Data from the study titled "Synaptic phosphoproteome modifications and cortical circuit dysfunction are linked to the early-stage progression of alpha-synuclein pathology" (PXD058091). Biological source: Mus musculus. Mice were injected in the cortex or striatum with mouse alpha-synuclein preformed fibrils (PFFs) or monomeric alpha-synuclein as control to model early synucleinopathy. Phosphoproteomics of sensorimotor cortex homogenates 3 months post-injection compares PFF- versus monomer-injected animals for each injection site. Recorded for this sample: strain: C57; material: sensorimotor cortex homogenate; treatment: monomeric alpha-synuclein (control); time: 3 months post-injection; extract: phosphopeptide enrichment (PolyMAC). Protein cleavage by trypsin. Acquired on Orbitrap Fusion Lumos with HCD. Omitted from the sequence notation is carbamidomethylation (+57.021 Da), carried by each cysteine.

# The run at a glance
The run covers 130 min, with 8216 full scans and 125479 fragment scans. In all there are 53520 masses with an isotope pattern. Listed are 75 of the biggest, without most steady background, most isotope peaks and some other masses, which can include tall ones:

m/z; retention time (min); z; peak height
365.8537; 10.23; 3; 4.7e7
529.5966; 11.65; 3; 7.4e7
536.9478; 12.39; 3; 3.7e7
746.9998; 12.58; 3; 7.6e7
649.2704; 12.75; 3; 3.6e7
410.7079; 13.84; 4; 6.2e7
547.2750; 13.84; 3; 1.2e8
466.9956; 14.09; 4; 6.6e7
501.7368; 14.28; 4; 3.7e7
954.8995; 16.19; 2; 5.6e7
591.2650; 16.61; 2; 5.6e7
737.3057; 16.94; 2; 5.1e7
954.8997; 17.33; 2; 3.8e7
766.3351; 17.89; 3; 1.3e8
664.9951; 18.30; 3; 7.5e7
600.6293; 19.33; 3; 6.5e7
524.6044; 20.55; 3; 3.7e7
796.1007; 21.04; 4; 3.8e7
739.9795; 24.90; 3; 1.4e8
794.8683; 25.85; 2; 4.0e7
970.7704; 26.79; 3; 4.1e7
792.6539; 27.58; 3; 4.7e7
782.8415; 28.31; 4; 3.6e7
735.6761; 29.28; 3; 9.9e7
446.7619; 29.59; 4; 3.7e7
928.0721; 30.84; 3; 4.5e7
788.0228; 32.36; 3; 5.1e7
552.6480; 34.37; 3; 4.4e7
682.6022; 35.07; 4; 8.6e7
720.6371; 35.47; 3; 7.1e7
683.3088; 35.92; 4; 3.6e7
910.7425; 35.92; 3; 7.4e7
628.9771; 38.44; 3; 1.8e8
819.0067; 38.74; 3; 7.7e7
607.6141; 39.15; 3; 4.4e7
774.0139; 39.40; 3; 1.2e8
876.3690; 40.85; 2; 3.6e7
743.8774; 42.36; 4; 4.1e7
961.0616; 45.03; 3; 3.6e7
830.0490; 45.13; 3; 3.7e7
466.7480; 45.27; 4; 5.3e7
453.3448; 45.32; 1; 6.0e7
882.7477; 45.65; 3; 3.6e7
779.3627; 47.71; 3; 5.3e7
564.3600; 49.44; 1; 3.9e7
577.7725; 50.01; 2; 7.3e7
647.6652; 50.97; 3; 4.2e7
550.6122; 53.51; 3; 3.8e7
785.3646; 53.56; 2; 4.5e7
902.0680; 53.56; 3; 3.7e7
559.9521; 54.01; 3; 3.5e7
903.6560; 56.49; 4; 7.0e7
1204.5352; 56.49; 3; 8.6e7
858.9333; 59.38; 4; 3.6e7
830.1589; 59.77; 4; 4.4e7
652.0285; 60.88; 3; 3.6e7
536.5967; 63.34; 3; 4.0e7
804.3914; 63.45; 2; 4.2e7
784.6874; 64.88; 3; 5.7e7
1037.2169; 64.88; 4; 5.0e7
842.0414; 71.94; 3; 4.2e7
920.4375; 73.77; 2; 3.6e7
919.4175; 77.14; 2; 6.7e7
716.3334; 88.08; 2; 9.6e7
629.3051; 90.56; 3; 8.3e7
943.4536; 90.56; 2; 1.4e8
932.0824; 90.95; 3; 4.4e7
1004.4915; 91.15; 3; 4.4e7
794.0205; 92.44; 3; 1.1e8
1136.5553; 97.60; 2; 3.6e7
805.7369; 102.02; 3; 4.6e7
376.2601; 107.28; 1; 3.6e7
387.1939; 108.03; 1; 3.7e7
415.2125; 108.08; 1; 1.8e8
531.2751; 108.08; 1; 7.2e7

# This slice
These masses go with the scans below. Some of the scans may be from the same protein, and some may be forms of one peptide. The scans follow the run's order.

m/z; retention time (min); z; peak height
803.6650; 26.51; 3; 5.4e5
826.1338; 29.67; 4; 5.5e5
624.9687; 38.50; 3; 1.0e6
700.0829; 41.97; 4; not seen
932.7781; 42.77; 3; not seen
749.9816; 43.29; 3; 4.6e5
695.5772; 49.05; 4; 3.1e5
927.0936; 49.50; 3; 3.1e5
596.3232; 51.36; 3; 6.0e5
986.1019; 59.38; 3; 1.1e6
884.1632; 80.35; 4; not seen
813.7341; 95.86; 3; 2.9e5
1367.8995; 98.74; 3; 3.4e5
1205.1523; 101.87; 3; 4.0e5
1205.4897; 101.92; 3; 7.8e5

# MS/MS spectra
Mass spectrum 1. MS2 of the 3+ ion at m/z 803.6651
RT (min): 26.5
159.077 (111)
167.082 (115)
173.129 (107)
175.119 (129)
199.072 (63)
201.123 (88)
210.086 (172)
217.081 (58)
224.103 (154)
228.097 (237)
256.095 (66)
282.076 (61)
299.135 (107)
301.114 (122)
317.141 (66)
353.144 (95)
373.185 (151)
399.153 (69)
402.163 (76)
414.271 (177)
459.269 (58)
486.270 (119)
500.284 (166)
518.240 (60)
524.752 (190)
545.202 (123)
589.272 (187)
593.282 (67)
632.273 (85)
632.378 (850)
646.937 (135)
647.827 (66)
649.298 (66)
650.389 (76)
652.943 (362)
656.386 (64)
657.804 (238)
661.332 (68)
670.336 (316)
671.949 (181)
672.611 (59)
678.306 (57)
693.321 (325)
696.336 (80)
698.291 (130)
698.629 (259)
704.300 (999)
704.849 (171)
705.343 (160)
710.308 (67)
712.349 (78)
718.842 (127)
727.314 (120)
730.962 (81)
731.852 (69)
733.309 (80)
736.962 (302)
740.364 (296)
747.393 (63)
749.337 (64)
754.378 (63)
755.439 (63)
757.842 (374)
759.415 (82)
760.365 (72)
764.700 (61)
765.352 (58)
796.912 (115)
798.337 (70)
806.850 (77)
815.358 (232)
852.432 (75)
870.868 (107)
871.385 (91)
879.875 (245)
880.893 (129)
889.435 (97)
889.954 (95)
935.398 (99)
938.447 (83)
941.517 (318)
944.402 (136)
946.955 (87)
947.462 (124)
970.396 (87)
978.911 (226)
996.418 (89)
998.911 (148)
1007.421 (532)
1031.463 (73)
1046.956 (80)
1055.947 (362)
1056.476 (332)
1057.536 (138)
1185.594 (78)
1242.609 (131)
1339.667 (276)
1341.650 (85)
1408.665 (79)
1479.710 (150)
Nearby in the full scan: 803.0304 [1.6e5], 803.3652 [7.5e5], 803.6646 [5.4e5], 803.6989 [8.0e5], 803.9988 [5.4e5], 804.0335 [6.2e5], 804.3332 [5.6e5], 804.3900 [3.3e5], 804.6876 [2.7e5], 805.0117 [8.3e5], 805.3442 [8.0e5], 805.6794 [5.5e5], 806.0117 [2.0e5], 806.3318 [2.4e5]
Peptide: LSPGS(+79.97)EEDEAHEGCSRENLGR, 99%
Protein: Isoform 4 of Synaptotagmin-7 (Syt7, Q9R0N7-4) (or a close relative)
Ions assigned:
- y18-98(2+), 1007.421
- y13(2+), 757.842
- y19-98(2+), 1055.947
- y12(2+), 693.321
- y19(3+), 736.962
- y15(2+), 879.875
- y11(2+), 657.804
- y14(2+), 815.358
- y17-98(2+), 978.911
- y9(2+), 524.752
- y10(2+), 589.272
- internal SRE, 373.185
- y16(2+), 944.402
- y1, 175.119
- a2, 173.129
- y15-18(2+), 870.868
- y16-18(2+), 935.398
- b2, 201.123
- y14-17(2+), 806.850
- y9-17, 1031.463
- y11-17(2+), 649.298
- y13-17(2+), 749.337
- y4, 459.269

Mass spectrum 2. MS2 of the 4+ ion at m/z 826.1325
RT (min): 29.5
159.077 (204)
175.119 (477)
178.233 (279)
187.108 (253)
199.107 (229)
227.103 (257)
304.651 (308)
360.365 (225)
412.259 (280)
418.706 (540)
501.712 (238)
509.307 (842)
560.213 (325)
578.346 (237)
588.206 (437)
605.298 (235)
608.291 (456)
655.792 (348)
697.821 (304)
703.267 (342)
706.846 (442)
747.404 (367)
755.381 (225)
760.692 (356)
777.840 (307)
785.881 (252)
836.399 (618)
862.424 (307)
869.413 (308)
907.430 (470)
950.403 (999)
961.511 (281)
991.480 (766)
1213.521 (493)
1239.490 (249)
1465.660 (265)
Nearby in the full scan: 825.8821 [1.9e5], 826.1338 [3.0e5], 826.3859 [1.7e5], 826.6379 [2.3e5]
Peptide: REHANIDAQSGSQAPNPSTTIS(+79.97)PGKS(+79.97)PPPAK as its M+1 isotope, 30%; REHANIDAQSGSQAPNPS(+79.97)TTIS(+79.97)PGKSPPPAK as its M+1 isotope, 5%; REHANIDAQSGSQAPNPS(+79.97)TTISPGKS(+79.97)PPPAK as its M+1 isotope, 5%; REHANIDAQSGSQAPNPSTT(+79.97)ISPGKS(+79.97)PPPAK as its M+1 isotope, 5%; something else, 55%
Protein: NAD-dependent protein deacetylase sirtuin-2 (Sirt2, Q8VDQ8), if the peptide is right
Ions assigned for the leading candidate:
- y5, 509.307
- b7, 836.399
- b7(2+), 418.706
- b8, 907.430
- b5, 608.291
- b5(2+), 304.651
- b13(2+), 697.821
- y4, 412.259
- b14, 1465.660

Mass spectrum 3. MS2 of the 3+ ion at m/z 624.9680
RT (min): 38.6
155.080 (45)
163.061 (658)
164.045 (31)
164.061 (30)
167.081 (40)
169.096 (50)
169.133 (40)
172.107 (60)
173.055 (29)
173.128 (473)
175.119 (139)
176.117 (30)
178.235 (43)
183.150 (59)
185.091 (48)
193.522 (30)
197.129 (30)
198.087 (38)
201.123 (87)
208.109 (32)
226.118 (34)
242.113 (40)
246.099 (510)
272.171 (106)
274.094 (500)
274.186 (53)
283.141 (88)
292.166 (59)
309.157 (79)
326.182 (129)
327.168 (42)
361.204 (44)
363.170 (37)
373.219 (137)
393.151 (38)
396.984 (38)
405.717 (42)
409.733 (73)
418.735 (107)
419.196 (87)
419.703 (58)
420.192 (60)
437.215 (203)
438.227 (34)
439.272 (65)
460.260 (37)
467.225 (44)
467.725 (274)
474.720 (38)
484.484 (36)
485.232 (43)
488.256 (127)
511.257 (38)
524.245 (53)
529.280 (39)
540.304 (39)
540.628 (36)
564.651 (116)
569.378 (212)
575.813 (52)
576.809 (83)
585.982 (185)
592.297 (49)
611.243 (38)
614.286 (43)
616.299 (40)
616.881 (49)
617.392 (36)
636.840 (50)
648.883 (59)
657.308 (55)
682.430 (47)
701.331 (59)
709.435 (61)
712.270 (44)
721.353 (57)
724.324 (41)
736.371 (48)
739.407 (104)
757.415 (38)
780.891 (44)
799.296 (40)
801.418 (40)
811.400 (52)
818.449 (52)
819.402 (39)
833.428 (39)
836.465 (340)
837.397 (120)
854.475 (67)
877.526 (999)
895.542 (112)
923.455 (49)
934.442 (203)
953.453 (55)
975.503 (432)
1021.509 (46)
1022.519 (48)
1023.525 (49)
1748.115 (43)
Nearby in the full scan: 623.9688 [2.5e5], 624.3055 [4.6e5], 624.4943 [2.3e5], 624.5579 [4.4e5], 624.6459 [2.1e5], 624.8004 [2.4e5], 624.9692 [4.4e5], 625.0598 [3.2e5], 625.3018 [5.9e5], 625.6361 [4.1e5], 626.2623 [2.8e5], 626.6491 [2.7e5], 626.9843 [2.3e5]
Peptide: SIGSASPGPGQPPLS(+79.97)SPTR, 50%; SIGSASPGPGQPPLSS(+79.97)PTR, 45%
Protein: Palmitoyltransferase ZDHHC5 (Zdhhc5, Q8VDZ4)
Ions assigned for the leading candidate:
- a2, 173.128
- y8-98, 836.465
- y8(2+), 467.725
- internal PGPGQ, 437.215
- y8, 934.442
- y1, 175.119
- y3, 373.219
- y7, 837.397
- y8-98(2+), 418.735
- y7-98, 739.407
- internal PGQ, 283.141
- y7(2+), 419.196
- b2, 201.123
- internal PGPG, 309.157
- b10, 811.400
- y13-98(2+), 636.840
- precursor-98(3+), 592.297
- b9-18, 736.371
- b6-18, 485.232
- b4-18, 327.168
- internal SPG, 242.113
- y5-98, 529.280
- y4, 460.260

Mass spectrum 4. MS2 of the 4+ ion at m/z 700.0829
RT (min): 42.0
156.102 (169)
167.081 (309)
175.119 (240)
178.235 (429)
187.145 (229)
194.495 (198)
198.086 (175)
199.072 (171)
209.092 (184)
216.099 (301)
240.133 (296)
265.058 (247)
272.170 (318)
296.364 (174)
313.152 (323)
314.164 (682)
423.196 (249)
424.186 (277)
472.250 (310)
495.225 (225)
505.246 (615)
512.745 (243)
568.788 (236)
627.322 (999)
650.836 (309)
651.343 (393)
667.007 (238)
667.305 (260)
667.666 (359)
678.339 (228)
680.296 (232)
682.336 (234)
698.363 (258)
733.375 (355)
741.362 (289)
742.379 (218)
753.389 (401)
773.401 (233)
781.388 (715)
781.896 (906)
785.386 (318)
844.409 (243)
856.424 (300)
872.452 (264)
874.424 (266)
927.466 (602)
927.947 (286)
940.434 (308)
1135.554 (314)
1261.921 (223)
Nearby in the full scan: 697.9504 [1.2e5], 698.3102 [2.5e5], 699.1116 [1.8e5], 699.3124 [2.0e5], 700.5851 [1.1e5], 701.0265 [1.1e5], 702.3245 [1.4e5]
Peptide: QPSQPTTSQS(+79.97)LGQLQAHAASAPGSNPR as its M+1 isotope, 45%; QPSQPTTS(+79.97)QSLGQLQAHAASAPGSNPR as its M+1 isotope, 20%; QPSQPTT(+79.97)SQSLGQLQAHAASAPGSNPR as its M+1 isotope, 10%; QPSQPT(+79.97)TSQSLGQLQAHAASAPGSNPR as its M+1 isotope, 10%; something else, 15%
Protein: Isoform 4 of Synaptotagmin-7 (Syt7, Q9R0N7-4) (or a close relative)
Ions assigned for the leading candidate:
- y6, 627.322
- y16(2+) isotope, 781.896
- y16(2+), 781.388
- y6(2+), 314.164
- y10, 927.466
- b3, 313.152
- y8, 785.386
- y2, 272.170
- y12, 1135.554
- y9, 856.424
- b4-17, 424.186
- y18-98(2+), 872.452
- y7, 698.363
- b4-18, 423.196
- y1, 175.119
- b2-17, 209.092

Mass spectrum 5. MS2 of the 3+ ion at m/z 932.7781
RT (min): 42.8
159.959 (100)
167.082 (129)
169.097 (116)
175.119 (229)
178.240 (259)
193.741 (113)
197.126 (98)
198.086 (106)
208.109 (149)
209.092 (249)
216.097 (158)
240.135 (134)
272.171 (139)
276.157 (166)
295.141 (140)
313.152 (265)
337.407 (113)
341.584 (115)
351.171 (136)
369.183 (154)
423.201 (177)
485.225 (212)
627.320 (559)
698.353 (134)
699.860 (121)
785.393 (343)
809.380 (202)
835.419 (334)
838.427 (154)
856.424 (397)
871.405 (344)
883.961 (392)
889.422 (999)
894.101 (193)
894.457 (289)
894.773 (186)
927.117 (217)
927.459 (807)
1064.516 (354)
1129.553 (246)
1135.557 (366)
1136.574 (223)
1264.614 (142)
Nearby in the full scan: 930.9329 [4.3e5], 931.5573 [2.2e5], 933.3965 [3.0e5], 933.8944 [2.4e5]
Peptide: QPSQPTTSQS(+79.97)LGQLQAHAASAPGSNPR, 30%; QPSQPTTS(+79.97)QSLGQLQAHAASAPGSNPR, 20%; QPSQPTT(+79.97)SQSLGQLQAHAASAPGSNPR, 15%; QPSQPT(+79.97)TSQSLGQLQAHAASAPGSNPR, 10%; something else, 25%
Protein: Isoform 4 of Synaptotagmin-7 (Syt7, Q9R0N7-4) (or a close relative), if the peptide is right
Ions assigned for the leading candidate:
- y10, 927.459
- y6, 627.320
- y9, 856.424
- y12, 1135.557
- y11, 1064.516
- y8, 785.393
- b3, 313.152
- b2-17, 209.092
- y23-98(2+), 1129.553
- y1, 175.119
- b8-18, 809.380
- b4-18, 423.201
- internal SQ, 216.097
- y9-18, 838.427
- y3-17, 369.183
- b2-18, 208.109
- b3-18, 295.141
- y2, 272.171
- y7, 698.353
- internal AP, 169.097
- internal SQ-18, 198.086

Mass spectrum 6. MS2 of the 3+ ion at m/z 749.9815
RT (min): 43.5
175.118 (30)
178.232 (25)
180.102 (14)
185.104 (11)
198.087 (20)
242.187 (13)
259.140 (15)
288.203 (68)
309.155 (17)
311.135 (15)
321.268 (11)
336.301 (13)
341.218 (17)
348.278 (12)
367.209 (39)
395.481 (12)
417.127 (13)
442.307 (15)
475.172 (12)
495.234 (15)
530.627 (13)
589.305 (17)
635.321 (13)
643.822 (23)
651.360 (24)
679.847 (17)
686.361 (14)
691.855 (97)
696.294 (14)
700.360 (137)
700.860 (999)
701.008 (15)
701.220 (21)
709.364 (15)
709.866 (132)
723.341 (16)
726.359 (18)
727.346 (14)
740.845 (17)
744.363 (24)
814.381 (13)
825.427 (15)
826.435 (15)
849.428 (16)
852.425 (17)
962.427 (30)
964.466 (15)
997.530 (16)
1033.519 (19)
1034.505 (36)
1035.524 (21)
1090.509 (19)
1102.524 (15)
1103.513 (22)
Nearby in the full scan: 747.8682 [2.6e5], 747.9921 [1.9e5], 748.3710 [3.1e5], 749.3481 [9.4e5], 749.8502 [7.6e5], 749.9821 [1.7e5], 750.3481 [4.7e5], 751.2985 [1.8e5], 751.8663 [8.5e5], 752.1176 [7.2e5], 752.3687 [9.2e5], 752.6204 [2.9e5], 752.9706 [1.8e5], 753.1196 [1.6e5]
Peptide: S(+79.97)SSDTST(+79.97)PEELKVHEGDLR as its M+1 isotope, 15%; S(+79.97)SSDTS(+79.97)TPEELKVHEGDLR as its M+1 isotope, 5%; S(+79.97)SS(+79.97)DTSTPEELKVHEGDLR as its M+1 isotope, 5%; SS(+79.97)SDTST(+79.97)PEELKVHEGDLR as its M+1 isotope, 5%; something else, 70%
Protein: BTB/POZ domain-containing protein 8 (Btbd8, D3YUB6), if the peptide is right
Ions assigned for the leading candidate:
- y2, 288.203
- y1, 175.118
- y6, 726.359
- y5, 589.305
- y7 isotope, 826.435
- y7, 825.427

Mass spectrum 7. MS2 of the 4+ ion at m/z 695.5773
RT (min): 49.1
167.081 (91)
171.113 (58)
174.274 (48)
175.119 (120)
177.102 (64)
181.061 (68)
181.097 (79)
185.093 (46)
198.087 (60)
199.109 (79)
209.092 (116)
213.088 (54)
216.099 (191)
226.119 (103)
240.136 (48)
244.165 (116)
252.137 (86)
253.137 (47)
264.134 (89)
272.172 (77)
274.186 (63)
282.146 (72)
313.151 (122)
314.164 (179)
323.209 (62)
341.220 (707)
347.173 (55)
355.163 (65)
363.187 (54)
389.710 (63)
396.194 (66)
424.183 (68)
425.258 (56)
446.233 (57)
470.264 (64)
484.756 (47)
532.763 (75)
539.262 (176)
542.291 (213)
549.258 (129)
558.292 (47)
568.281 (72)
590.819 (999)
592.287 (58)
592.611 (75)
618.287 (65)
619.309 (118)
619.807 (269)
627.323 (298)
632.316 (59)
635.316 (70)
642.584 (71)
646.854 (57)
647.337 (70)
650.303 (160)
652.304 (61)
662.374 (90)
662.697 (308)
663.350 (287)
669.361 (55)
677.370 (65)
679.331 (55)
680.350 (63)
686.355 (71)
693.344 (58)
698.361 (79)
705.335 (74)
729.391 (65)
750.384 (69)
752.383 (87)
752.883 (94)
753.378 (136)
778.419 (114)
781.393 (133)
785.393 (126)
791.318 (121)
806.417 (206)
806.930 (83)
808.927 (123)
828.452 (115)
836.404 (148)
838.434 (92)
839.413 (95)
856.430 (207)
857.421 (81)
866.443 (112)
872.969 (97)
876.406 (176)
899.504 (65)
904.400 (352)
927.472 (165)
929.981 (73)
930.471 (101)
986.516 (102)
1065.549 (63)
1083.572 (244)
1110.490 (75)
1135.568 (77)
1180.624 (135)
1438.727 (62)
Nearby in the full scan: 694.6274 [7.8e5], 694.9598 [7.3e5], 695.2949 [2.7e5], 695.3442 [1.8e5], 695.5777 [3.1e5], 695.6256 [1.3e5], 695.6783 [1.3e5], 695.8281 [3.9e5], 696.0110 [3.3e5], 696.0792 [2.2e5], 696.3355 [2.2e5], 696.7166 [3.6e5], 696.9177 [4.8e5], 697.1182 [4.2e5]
Peptide: (-17.03)-QPSQPTTS(+79.97)QSLGQLQAHAASAPGSNPR, 35%; (-17.03)-QPSQPTTSQS(+79.97)LGQLQAHAASAPGSNPR, 30%; (-17.03)-QPSQPT(+79.97)TSQSLGQLQAHAASAPGSNPR, 15%; (-17.03)-QPSQPTT(+79.97)SQSLGQLQAHAASAPGSNPR, 15%
Protein: Isoform 4 of Synaptotagmin-7 (Syt7, Q9R0N7-4) (or a close relative)
Ions assigned for the leading candidate:
- y6, 627.323
- y9, 856.430
- y6(2+), 314.164
- y10, 927.472
- y15(2+) isotope, 753.378
- y16(2+), 781.393
- y8, 785.393
- y1, 175.119
- b2, 209.092
- y9-17, 839.413
- y15(2+), 752.883
- a2, 181.097
- y7, 698.361
- y2, 272.172
- y12, 1135.568
- y11(2+), 532.763
- y12(2+), 568.281
- b4, 424.183
- y7-18, 680.350
- y13(2+), 632.316

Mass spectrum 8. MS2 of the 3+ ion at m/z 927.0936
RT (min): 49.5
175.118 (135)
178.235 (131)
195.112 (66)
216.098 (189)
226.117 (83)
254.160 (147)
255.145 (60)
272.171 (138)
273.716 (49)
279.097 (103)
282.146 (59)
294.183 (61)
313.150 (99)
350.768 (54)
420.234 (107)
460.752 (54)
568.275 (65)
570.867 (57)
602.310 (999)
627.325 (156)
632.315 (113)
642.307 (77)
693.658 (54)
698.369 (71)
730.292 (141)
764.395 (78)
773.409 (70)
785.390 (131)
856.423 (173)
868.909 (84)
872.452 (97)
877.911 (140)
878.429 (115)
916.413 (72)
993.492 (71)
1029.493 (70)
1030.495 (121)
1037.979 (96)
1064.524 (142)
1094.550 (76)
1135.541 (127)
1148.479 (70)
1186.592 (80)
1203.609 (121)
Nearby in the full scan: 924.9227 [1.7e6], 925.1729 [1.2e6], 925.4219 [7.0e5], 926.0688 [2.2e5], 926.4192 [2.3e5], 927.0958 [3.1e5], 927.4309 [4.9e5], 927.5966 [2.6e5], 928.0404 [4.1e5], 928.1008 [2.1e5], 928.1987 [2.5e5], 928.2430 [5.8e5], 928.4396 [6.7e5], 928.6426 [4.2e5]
Peptide: (-17.03)-QPSQPTTSQS(+79.97)LGQLQAHAASAPGSNPR, 65%; (-17.03)-QPSQPT(+79.97)TSQSLGQLQAHAASAPGSNPR, 10%; (-17.03)-QPSQPTTS(+79.97)QSLGQLQAHAASAPGSNPR, 10%; (-17.03)-QPSQPTT(+79.97)SQSLGQLQAHAASAPGSNPR, 5%
Protein: Isoform 4 of Synaptotagmin-7 (Syt7, Q9R0N7-4) (or a close relative)
Ions assigned for the leading candidate:
- y9, 856.423
- y6, 627.325
- y2-18, 254.160
- y11, 1064.524
- b17-98(2+), 877.911
- y2, 272.171
- y1, 175.118
- y8, 785.390
- y12, 1135.541
- y13(2+), 632.315
- b3-17, 279.097
- internal PSQ, 313.150
- y18-98(2+), 872.452
- internal APG, 226.117
- y7, 698.369
- y12(2+), 568.275
- y2-17, 255.145

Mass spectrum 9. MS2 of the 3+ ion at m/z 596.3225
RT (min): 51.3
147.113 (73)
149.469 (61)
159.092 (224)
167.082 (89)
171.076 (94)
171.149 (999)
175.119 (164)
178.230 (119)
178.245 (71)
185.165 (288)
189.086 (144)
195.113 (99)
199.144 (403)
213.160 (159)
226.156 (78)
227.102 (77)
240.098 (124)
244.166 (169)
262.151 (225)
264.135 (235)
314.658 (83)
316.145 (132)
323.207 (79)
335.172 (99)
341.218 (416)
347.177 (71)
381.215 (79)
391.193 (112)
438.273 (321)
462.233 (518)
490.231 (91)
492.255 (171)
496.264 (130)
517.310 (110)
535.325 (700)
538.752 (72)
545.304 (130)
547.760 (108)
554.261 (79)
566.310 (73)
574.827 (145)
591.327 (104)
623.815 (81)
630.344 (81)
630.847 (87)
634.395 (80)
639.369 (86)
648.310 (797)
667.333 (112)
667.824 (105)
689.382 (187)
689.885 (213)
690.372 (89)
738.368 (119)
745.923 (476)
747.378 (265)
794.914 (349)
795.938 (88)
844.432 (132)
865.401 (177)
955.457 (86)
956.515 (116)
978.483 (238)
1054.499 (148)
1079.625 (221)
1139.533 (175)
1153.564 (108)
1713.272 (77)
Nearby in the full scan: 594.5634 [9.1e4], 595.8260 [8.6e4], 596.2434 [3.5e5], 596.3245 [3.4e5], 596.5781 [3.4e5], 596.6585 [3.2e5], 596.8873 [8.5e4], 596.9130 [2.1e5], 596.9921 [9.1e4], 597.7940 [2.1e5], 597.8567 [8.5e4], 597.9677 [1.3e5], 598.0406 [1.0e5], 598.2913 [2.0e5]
Peptide: VVITQS(+79.97)PGKYVPPPPK, 99%
Protein: Transmembrane protein 185B (Tmem185b, Q8R3R5)
Ions assigned:
- a2, 171.149
- y5, 535.325
- y14-98(2+), 745.923
- y3, 341.218
- b2, 199.144
- y14(2+), 794.914
- y4, 438.273
- internal VI-28, 185.165
- y10, 1079.625
- y13-98(2+) isotope, 689.885
- y13-98(2+), 689.382
- y2, 244.166
- internal VI, 213.160
- y11-98(2+), 574.827
- internal PGKYV, 545.304
- y13(2+), 738.368
- b10, 1153.564
- internal PP, 195.113
- y11(2+), 623.815
- y6, 634.395
- y3-18, 323.207
- y2-18, 226.156
- y1, 147.113

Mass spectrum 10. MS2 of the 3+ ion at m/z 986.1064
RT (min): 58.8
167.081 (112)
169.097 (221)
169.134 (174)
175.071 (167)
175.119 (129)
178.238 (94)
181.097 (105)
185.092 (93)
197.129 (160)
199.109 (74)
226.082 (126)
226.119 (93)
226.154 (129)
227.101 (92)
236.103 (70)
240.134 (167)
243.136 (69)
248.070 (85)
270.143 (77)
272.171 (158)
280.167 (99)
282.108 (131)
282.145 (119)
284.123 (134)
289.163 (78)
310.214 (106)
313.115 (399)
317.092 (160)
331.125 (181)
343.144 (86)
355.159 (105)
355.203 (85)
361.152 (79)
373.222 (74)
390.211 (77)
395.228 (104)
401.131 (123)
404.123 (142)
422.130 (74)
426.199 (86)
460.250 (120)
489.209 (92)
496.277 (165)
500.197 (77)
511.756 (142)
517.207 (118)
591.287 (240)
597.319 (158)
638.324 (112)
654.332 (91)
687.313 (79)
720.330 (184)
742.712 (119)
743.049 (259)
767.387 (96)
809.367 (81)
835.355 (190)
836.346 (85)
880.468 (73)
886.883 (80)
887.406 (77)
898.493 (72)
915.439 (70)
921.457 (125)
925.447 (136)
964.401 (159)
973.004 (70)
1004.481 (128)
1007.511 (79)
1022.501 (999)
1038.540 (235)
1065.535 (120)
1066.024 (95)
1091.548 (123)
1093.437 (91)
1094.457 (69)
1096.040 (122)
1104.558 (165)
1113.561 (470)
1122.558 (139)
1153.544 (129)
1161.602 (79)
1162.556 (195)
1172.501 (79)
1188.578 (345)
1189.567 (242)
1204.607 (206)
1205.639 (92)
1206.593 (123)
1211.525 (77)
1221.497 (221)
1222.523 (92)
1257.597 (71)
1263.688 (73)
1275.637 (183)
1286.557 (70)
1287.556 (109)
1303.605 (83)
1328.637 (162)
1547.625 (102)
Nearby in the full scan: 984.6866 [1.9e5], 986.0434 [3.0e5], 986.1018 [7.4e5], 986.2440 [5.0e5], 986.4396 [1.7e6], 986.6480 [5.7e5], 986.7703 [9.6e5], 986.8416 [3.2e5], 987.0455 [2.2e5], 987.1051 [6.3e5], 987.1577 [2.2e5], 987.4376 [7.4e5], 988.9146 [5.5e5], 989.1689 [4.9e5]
Peptide: SSCSLPPSLTTSTLAS(+79.97)PS(+79.97)PPSSGHSTPR, 50%; SSCSLPPSLTTS(+79.97)TLAS(+79.97)PSPPSSGHSTPR, 5%; SSCSLPPSLTTST(+79.97)LAS(+79.97)PSPPSSGHSTPR, 5%; SSCSLPPS(+79.97)LTTSTLAS(+79.97)PSPPSSGHSTPR, 5%; something else, 35%
Protein: Liprin-alpha-3 (Ppfia3, P60469), if the peptide is right
Ions assigned for the leading candidate:
- y10, 1022.501
- y12-98, 1188.578
- y23-98(2+), 1162.556
- b2, 175.071
- internal PPSLT, 496.277
- b3-18, 317.092
- y5, 597.319
- y2, 272.171
- b4-18, 404.123
- y10(2+), 511.756
- y9, 925.447
- y1, 175.119
- y10-18, 1004.481
- y4, 460.250
- internal PPS, 282.145
- b5-18, 517.207
- y12 isotope, 1287.556
- internal SLPP, 395.228
- y6, 654.332
- internal CSL-18, 343.144
- internal PPSSG, 426.199
- y3-18, 355.203
- internal CSL, 361.152
- y23(2+), 1211.525
- b4, 422.130
- y3, 373.222
- y12, 1286.557

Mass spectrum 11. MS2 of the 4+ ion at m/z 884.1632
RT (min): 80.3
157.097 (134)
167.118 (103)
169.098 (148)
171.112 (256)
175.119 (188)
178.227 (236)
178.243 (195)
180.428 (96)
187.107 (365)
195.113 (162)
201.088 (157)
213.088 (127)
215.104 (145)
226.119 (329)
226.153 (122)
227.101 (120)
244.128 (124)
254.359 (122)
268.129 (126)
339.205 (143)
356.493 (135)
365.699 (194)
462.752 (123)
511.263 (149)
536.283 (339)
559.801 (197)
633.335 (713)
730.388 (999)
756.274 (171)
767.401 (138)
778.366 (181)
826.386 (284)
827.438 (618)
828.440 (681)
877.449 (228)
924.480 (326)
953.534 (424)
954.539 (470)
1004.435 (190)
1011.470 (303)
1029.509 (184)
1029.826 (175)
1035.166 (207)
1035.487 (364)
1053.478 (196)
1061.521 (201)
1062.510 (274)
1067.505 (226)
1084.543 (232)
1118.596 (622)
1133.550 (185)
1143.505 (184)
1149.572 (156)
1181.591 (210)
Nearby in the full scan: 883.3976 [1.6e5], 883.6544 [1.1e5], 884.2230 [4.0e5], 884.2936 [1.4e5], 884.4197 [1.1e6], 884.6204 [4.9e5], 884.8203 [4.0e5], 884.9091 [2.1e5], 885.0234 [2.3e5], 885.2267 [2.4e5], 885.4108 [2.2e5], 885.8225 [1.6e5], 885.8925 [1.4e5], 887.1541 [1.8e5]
Peptide: not identified

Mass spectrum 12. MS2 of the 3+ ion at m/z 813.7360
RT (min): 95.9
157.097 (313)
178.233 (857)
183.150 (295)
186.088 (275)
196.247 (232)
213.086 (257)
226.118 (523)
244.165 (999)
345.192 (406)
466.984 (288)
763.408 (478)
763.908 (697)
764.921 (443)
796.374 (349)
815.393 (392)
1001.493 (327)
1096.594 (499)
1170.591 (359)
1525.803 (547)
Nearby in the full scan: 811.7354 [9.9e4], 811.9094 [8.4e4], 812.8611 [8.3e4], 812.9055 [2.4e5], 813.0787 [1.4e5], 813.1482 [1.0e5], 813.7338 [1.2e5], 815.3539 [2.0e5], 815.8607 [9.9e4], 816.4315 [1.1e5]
Peptide: GVS(+79.97)FGSGQLPPYDHLFEVALPK as its M+1 isotope, 30%; GVSFGS(+79.97)GQLPPYDHLFEVALPK as its M+1 isotope, 25%; something else, 45%
Protein: Hamartin (Tsc1, Q9EP53), if the peptide is right
Ions assigned for the leading candidate:
- y2, 244.165
- y13(2+) isotope, 763.908
- y13, 1525.803
- b3-98, 226.118
- y13(2+), 763.408
- b9-98, 815.393
- b2, 157.097

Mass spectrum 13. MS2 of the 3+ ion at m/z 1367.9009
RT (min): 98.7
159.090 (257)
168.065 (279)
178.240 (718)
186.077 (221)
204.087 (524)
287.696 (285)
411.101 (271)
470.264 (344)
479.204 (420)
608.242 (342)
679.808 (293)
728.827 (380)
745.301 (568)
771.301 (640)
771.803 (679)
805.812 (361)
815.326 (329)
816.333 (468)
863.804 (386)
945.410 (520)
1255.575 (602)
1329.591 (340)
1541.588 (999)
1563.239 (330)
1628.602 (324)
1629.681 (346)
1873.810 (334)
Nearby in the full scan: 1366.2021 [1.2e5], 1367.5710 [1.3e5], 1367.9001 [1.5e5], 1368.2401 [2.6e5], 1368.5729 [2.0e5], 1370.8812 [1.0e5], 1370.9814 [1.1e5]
Peptide: TETRSSVS(+79.97)DLVNSLTSEMLMLSPGS(+79.97)EEDEAHEGCSR as its M+1 isotope, 25%; TETRSS(+79.97)VSDLVNSLTSEMLMLSPGS(+79.97)EEDEAHEGCSR as its M+1 isotope, 20%; TETRS(+79.97)SVSDLVNSLTSEMLMLSPGS(+79.97)EEDEAHEGCSR as its M+1 isotope, 20%; TET(+79.97)RSSVSDLVNSLTSEMLMLSPGS(+79.97)EEDEAHEGCSR as its M+1 isotope, 10%; something else, 25%
Protein: Isoform 4 of Synaptotagmin-7 (Syt7, Q9R0N7-4) (or a close relative), if the peptide is right
Ions assigned for the leading candidate:
- y14-98, 1541.588
- y14-98(2+) isotope, 771.803
- y14-98(2+), 771.301
- b11, 1255.575
- y6, 745.301
- b9-98, 945.410
- y7, 816.333
- y4, 479.204
- y15(2+), 863.804
- b13(2+), 728.827
- b30-98(2+), 1629.681
- y5, 608.242
- y15-98, 1628.602

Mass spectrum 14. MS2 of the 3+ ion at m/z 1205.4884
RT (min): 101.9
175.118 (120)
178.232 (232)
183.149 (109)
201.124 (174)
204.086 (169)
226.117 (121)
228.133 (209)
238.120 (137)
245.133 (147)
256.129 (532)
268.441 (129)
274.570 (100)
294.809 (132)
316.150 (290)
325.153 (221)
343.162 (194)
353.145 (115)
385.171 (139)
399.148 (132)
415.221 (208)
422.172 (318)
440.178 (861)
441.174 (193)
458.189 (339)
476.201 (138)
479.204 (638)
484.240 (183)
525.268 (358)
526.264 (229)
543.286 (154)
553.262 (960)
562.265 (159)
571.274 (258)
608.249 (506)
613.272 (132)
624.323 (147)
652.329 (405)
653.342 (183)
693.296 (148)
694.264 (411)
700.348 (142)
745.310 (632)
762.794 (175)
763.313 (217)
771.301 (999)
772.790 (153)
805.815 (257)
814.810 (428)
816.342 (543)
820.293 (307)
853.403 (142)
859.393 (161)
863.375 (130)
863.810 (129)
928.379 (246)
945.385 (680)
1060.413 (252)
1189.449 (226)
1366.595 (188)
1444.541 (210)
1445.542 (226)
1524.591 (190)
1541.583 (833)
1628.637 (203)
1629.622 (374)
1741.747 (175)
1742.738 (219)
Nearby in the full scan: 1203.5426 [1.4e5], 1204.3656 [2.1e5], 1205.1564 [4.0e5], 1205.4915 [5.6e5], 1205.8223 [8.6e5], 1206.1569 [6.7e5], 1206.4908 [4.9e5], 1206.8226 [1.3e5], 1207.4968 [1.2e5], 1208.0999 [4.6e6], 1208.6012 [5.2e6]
Peptide: SSVSDLVNS(+79.97)LTSEMLMLSPGS(+79.97)EEDEAHEGCSR as its M+1 isotope, 35%; SSVSDLVNSLTS(+79.97)EMLMLSPGS(+79.97)EEDEAHEGCSR as its M+1 isotope, 25%; SSVSDLVNSLT(+79.97)SEMLMLSPGS(+79.97)EEDEAHEGCSR as its M+1 isotope, 20%; something else, 20%
Protein: Isoform 4 of Synaptotagmin-7 (Syt7, Q9R0N7-4) (or a close relative), if the peptide is right
Ions assigned for the leading candidate:
- y14-98(2+), 771.301
- y14-98, 1541.583
- y8, 945.385
- y4, 479.204
- y6, 745.310
- y7, 816.342
- b3-18, 256.129
- y5, 608.249
- y15-98(2+), 814.810
- y12-98(2+), 694.264
- b5-18, 458.189
- y14(2+), 820.293
- internal SDL, 316.150
- b6-18, 571.274
- y9, 1060.413
- y10, 1189.449
- y13-98 isotope, 1445.542
- y13-98, 1444.541
- internal VSDL, 415.221
- y15-98, 1628.637
- b4-18, 343.162
- internal LS, 201.124
- internal ML, 245.133
- b5, 476.201
- y15(2+), 863.810
- y1, 175.118

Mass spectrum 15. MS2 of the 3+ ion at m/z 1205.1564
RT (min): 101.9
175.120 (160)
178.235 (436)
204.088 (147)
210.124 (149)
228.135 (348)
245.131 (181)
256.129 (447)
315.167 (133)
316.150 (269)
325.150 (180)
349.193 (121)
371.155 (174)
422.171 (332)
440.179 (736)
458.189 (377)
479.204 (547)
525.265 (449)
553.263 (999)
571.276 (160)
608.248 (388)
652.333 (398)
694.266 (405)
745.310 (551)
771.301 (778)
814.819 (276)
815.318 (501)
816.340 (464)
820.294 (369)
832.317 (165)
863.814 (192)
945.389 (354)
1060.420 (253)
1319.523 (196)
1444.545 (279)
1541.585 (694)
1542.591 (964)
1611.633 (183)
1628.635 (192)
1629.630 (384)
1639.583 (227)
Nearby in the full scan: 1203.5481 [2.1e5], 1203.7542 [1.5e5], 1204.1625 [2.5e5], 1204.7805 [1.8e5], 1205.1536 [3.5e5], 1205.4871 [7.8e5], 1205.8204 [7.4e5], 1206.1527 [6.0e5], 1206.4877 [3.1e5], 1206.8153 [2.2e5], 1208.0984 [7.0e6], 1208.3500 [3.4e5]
Peptide: SSVSDLVNS(+79.97)LTSEMLMLSPGS(+79.97)EEDEAHEGCSR, 20%; SS(+79.97)VSDLVNSLTSEMLMLSPGS(+79.97)EEDEAHEGCSR, 15%; SSVSDLVNSLTS(+79.97)EMLMLSPGS(+79.97)EEDEAHEGCSR, 15%; SSVS(+79.97)DLVNSLTSEMLMLSPGS(+79.97)EEDEAHEGCSR, 15%; something else, 35%
Protein: Isoform 4 of Synaptotagmin-7 (Syt7, Q9R0N7-4) (or a close relative), if the peptide is right
Ions assigned for the leading candidate:
- y14-98 isotope, 1542.591
- y14-98(2+), 771.301
- y14-98, 1541.585
- y6, 745.310
- y4, 479.204
- y15-98(2+) isotope, 815.318
- y7, 816.340
- b3-18, 256.129
- y12-98(2+), 694.266
- y5, 608.248
- b5-18, 458.189
- y14(2+), 820.294
- y8, 945.389
- y13-98, 1444.545
- y15-98(2+), 814.819
- internal SDL, 316.150
- y9, 1060.420
- y14, 1639.583
- y15(2+), 863.814
- y15-98, 1628.635
- internal ML, 245.131
- b6-18, 571.276
- y1, 175.120

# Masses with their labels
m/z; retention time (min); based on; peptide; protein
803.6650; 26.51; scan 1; LSPGS(+79.97)EEDEAHEGCSRENLGR; Syt7 (or a close relative)
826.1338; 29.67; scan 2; REHANIDAQSGSQAPNPSTTIS(+79.97)PGKS(+79.97)PPPAK as its M+1 isotope (only a guess); Sirt2, if the peptide is right
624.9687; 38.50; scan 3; SIGSASPGPGQPPLS(+79.97)SPTR (site uncertain); Zdhhc5
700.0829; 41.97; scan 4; QPSQPTTSQS(+79.97)LGQLQAHAASAPGSNPR as its M+1 isotope (site uncertain); Syt7 (or a close relative)
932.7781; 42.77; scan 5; QPSQPTTSQS(+79.97)LGQLQAHAASAPGSNPR (only a guess); Syt7 (or a close relative), if the peptide is right
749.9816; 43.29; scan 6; S(+79.97)SSDTST(+79.97)PEELKVHEGDLR as its M+1 isotope (only a guess); Btbd8, if the peptide is right
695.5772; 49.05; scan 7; (-17.03)-QPSQPTTS(+79.97)QSLGQLQAHAASAPGSNPR (site uncertain); Syt7 (or a close relative)
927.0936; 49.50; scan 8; (-17.03)-QPSQPTTSQS(+79.97)LGQLQAHAASAPGSNPR (site uncertain); Syt7 (or a close relative)
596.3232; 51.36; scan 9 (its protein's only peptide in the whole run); VVITQS(+79.97)PGKYVPPPPK; Tmem185b (rests on one peptide)
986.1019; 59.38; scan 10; SSCSLPPSLTTSTLAS(+79.97)PS(+79.97)PPSSGHSTPR (only a guess); Ppfia3, if the peptide is right
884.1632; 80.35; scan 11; unassigned; -
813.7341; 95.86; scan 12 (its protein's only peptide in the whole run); GVS(+79.97)FGSGQLPPYDHLFEVALPK as its M+1 isotope (only a guess); Tsc1, if the peptide is right (rests on one peptide)
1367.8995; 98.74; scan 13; TETRSSVS(+79.97)DLVNSLTSEMLMLSPGS(+79.97)EEDEAHEGCSR as its M+1 isotope (only a guess); Syt7 (or a close relative), if the peptide is right
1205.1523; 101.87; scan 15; SSVSDLVNS(+79.97)LTSEMLMLSPGS(+79.97)EEDEAHEGCSR (only a guess); Syt7 (or a close relative), if the peptide is right
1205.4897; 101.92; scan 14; SSVSDLVNS(+79.97)LTSEMLMLSPGS(+79.97)EEDEAHEGCSR as its M+1 isotope (only a guess); Syt7 (or a close relative), if the peptide is right

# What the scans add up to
- Scans 1, 4, 7 and 8: 2 peptides of Isoform 4 of Synaptotagmin-7 (Syt7, Q9R0N7-4). These scans cover residues 120-146 and 282-302 of its 567 residues. Each could also come from a close relative. Scans 5, 13, 14 and 15 may belong here too.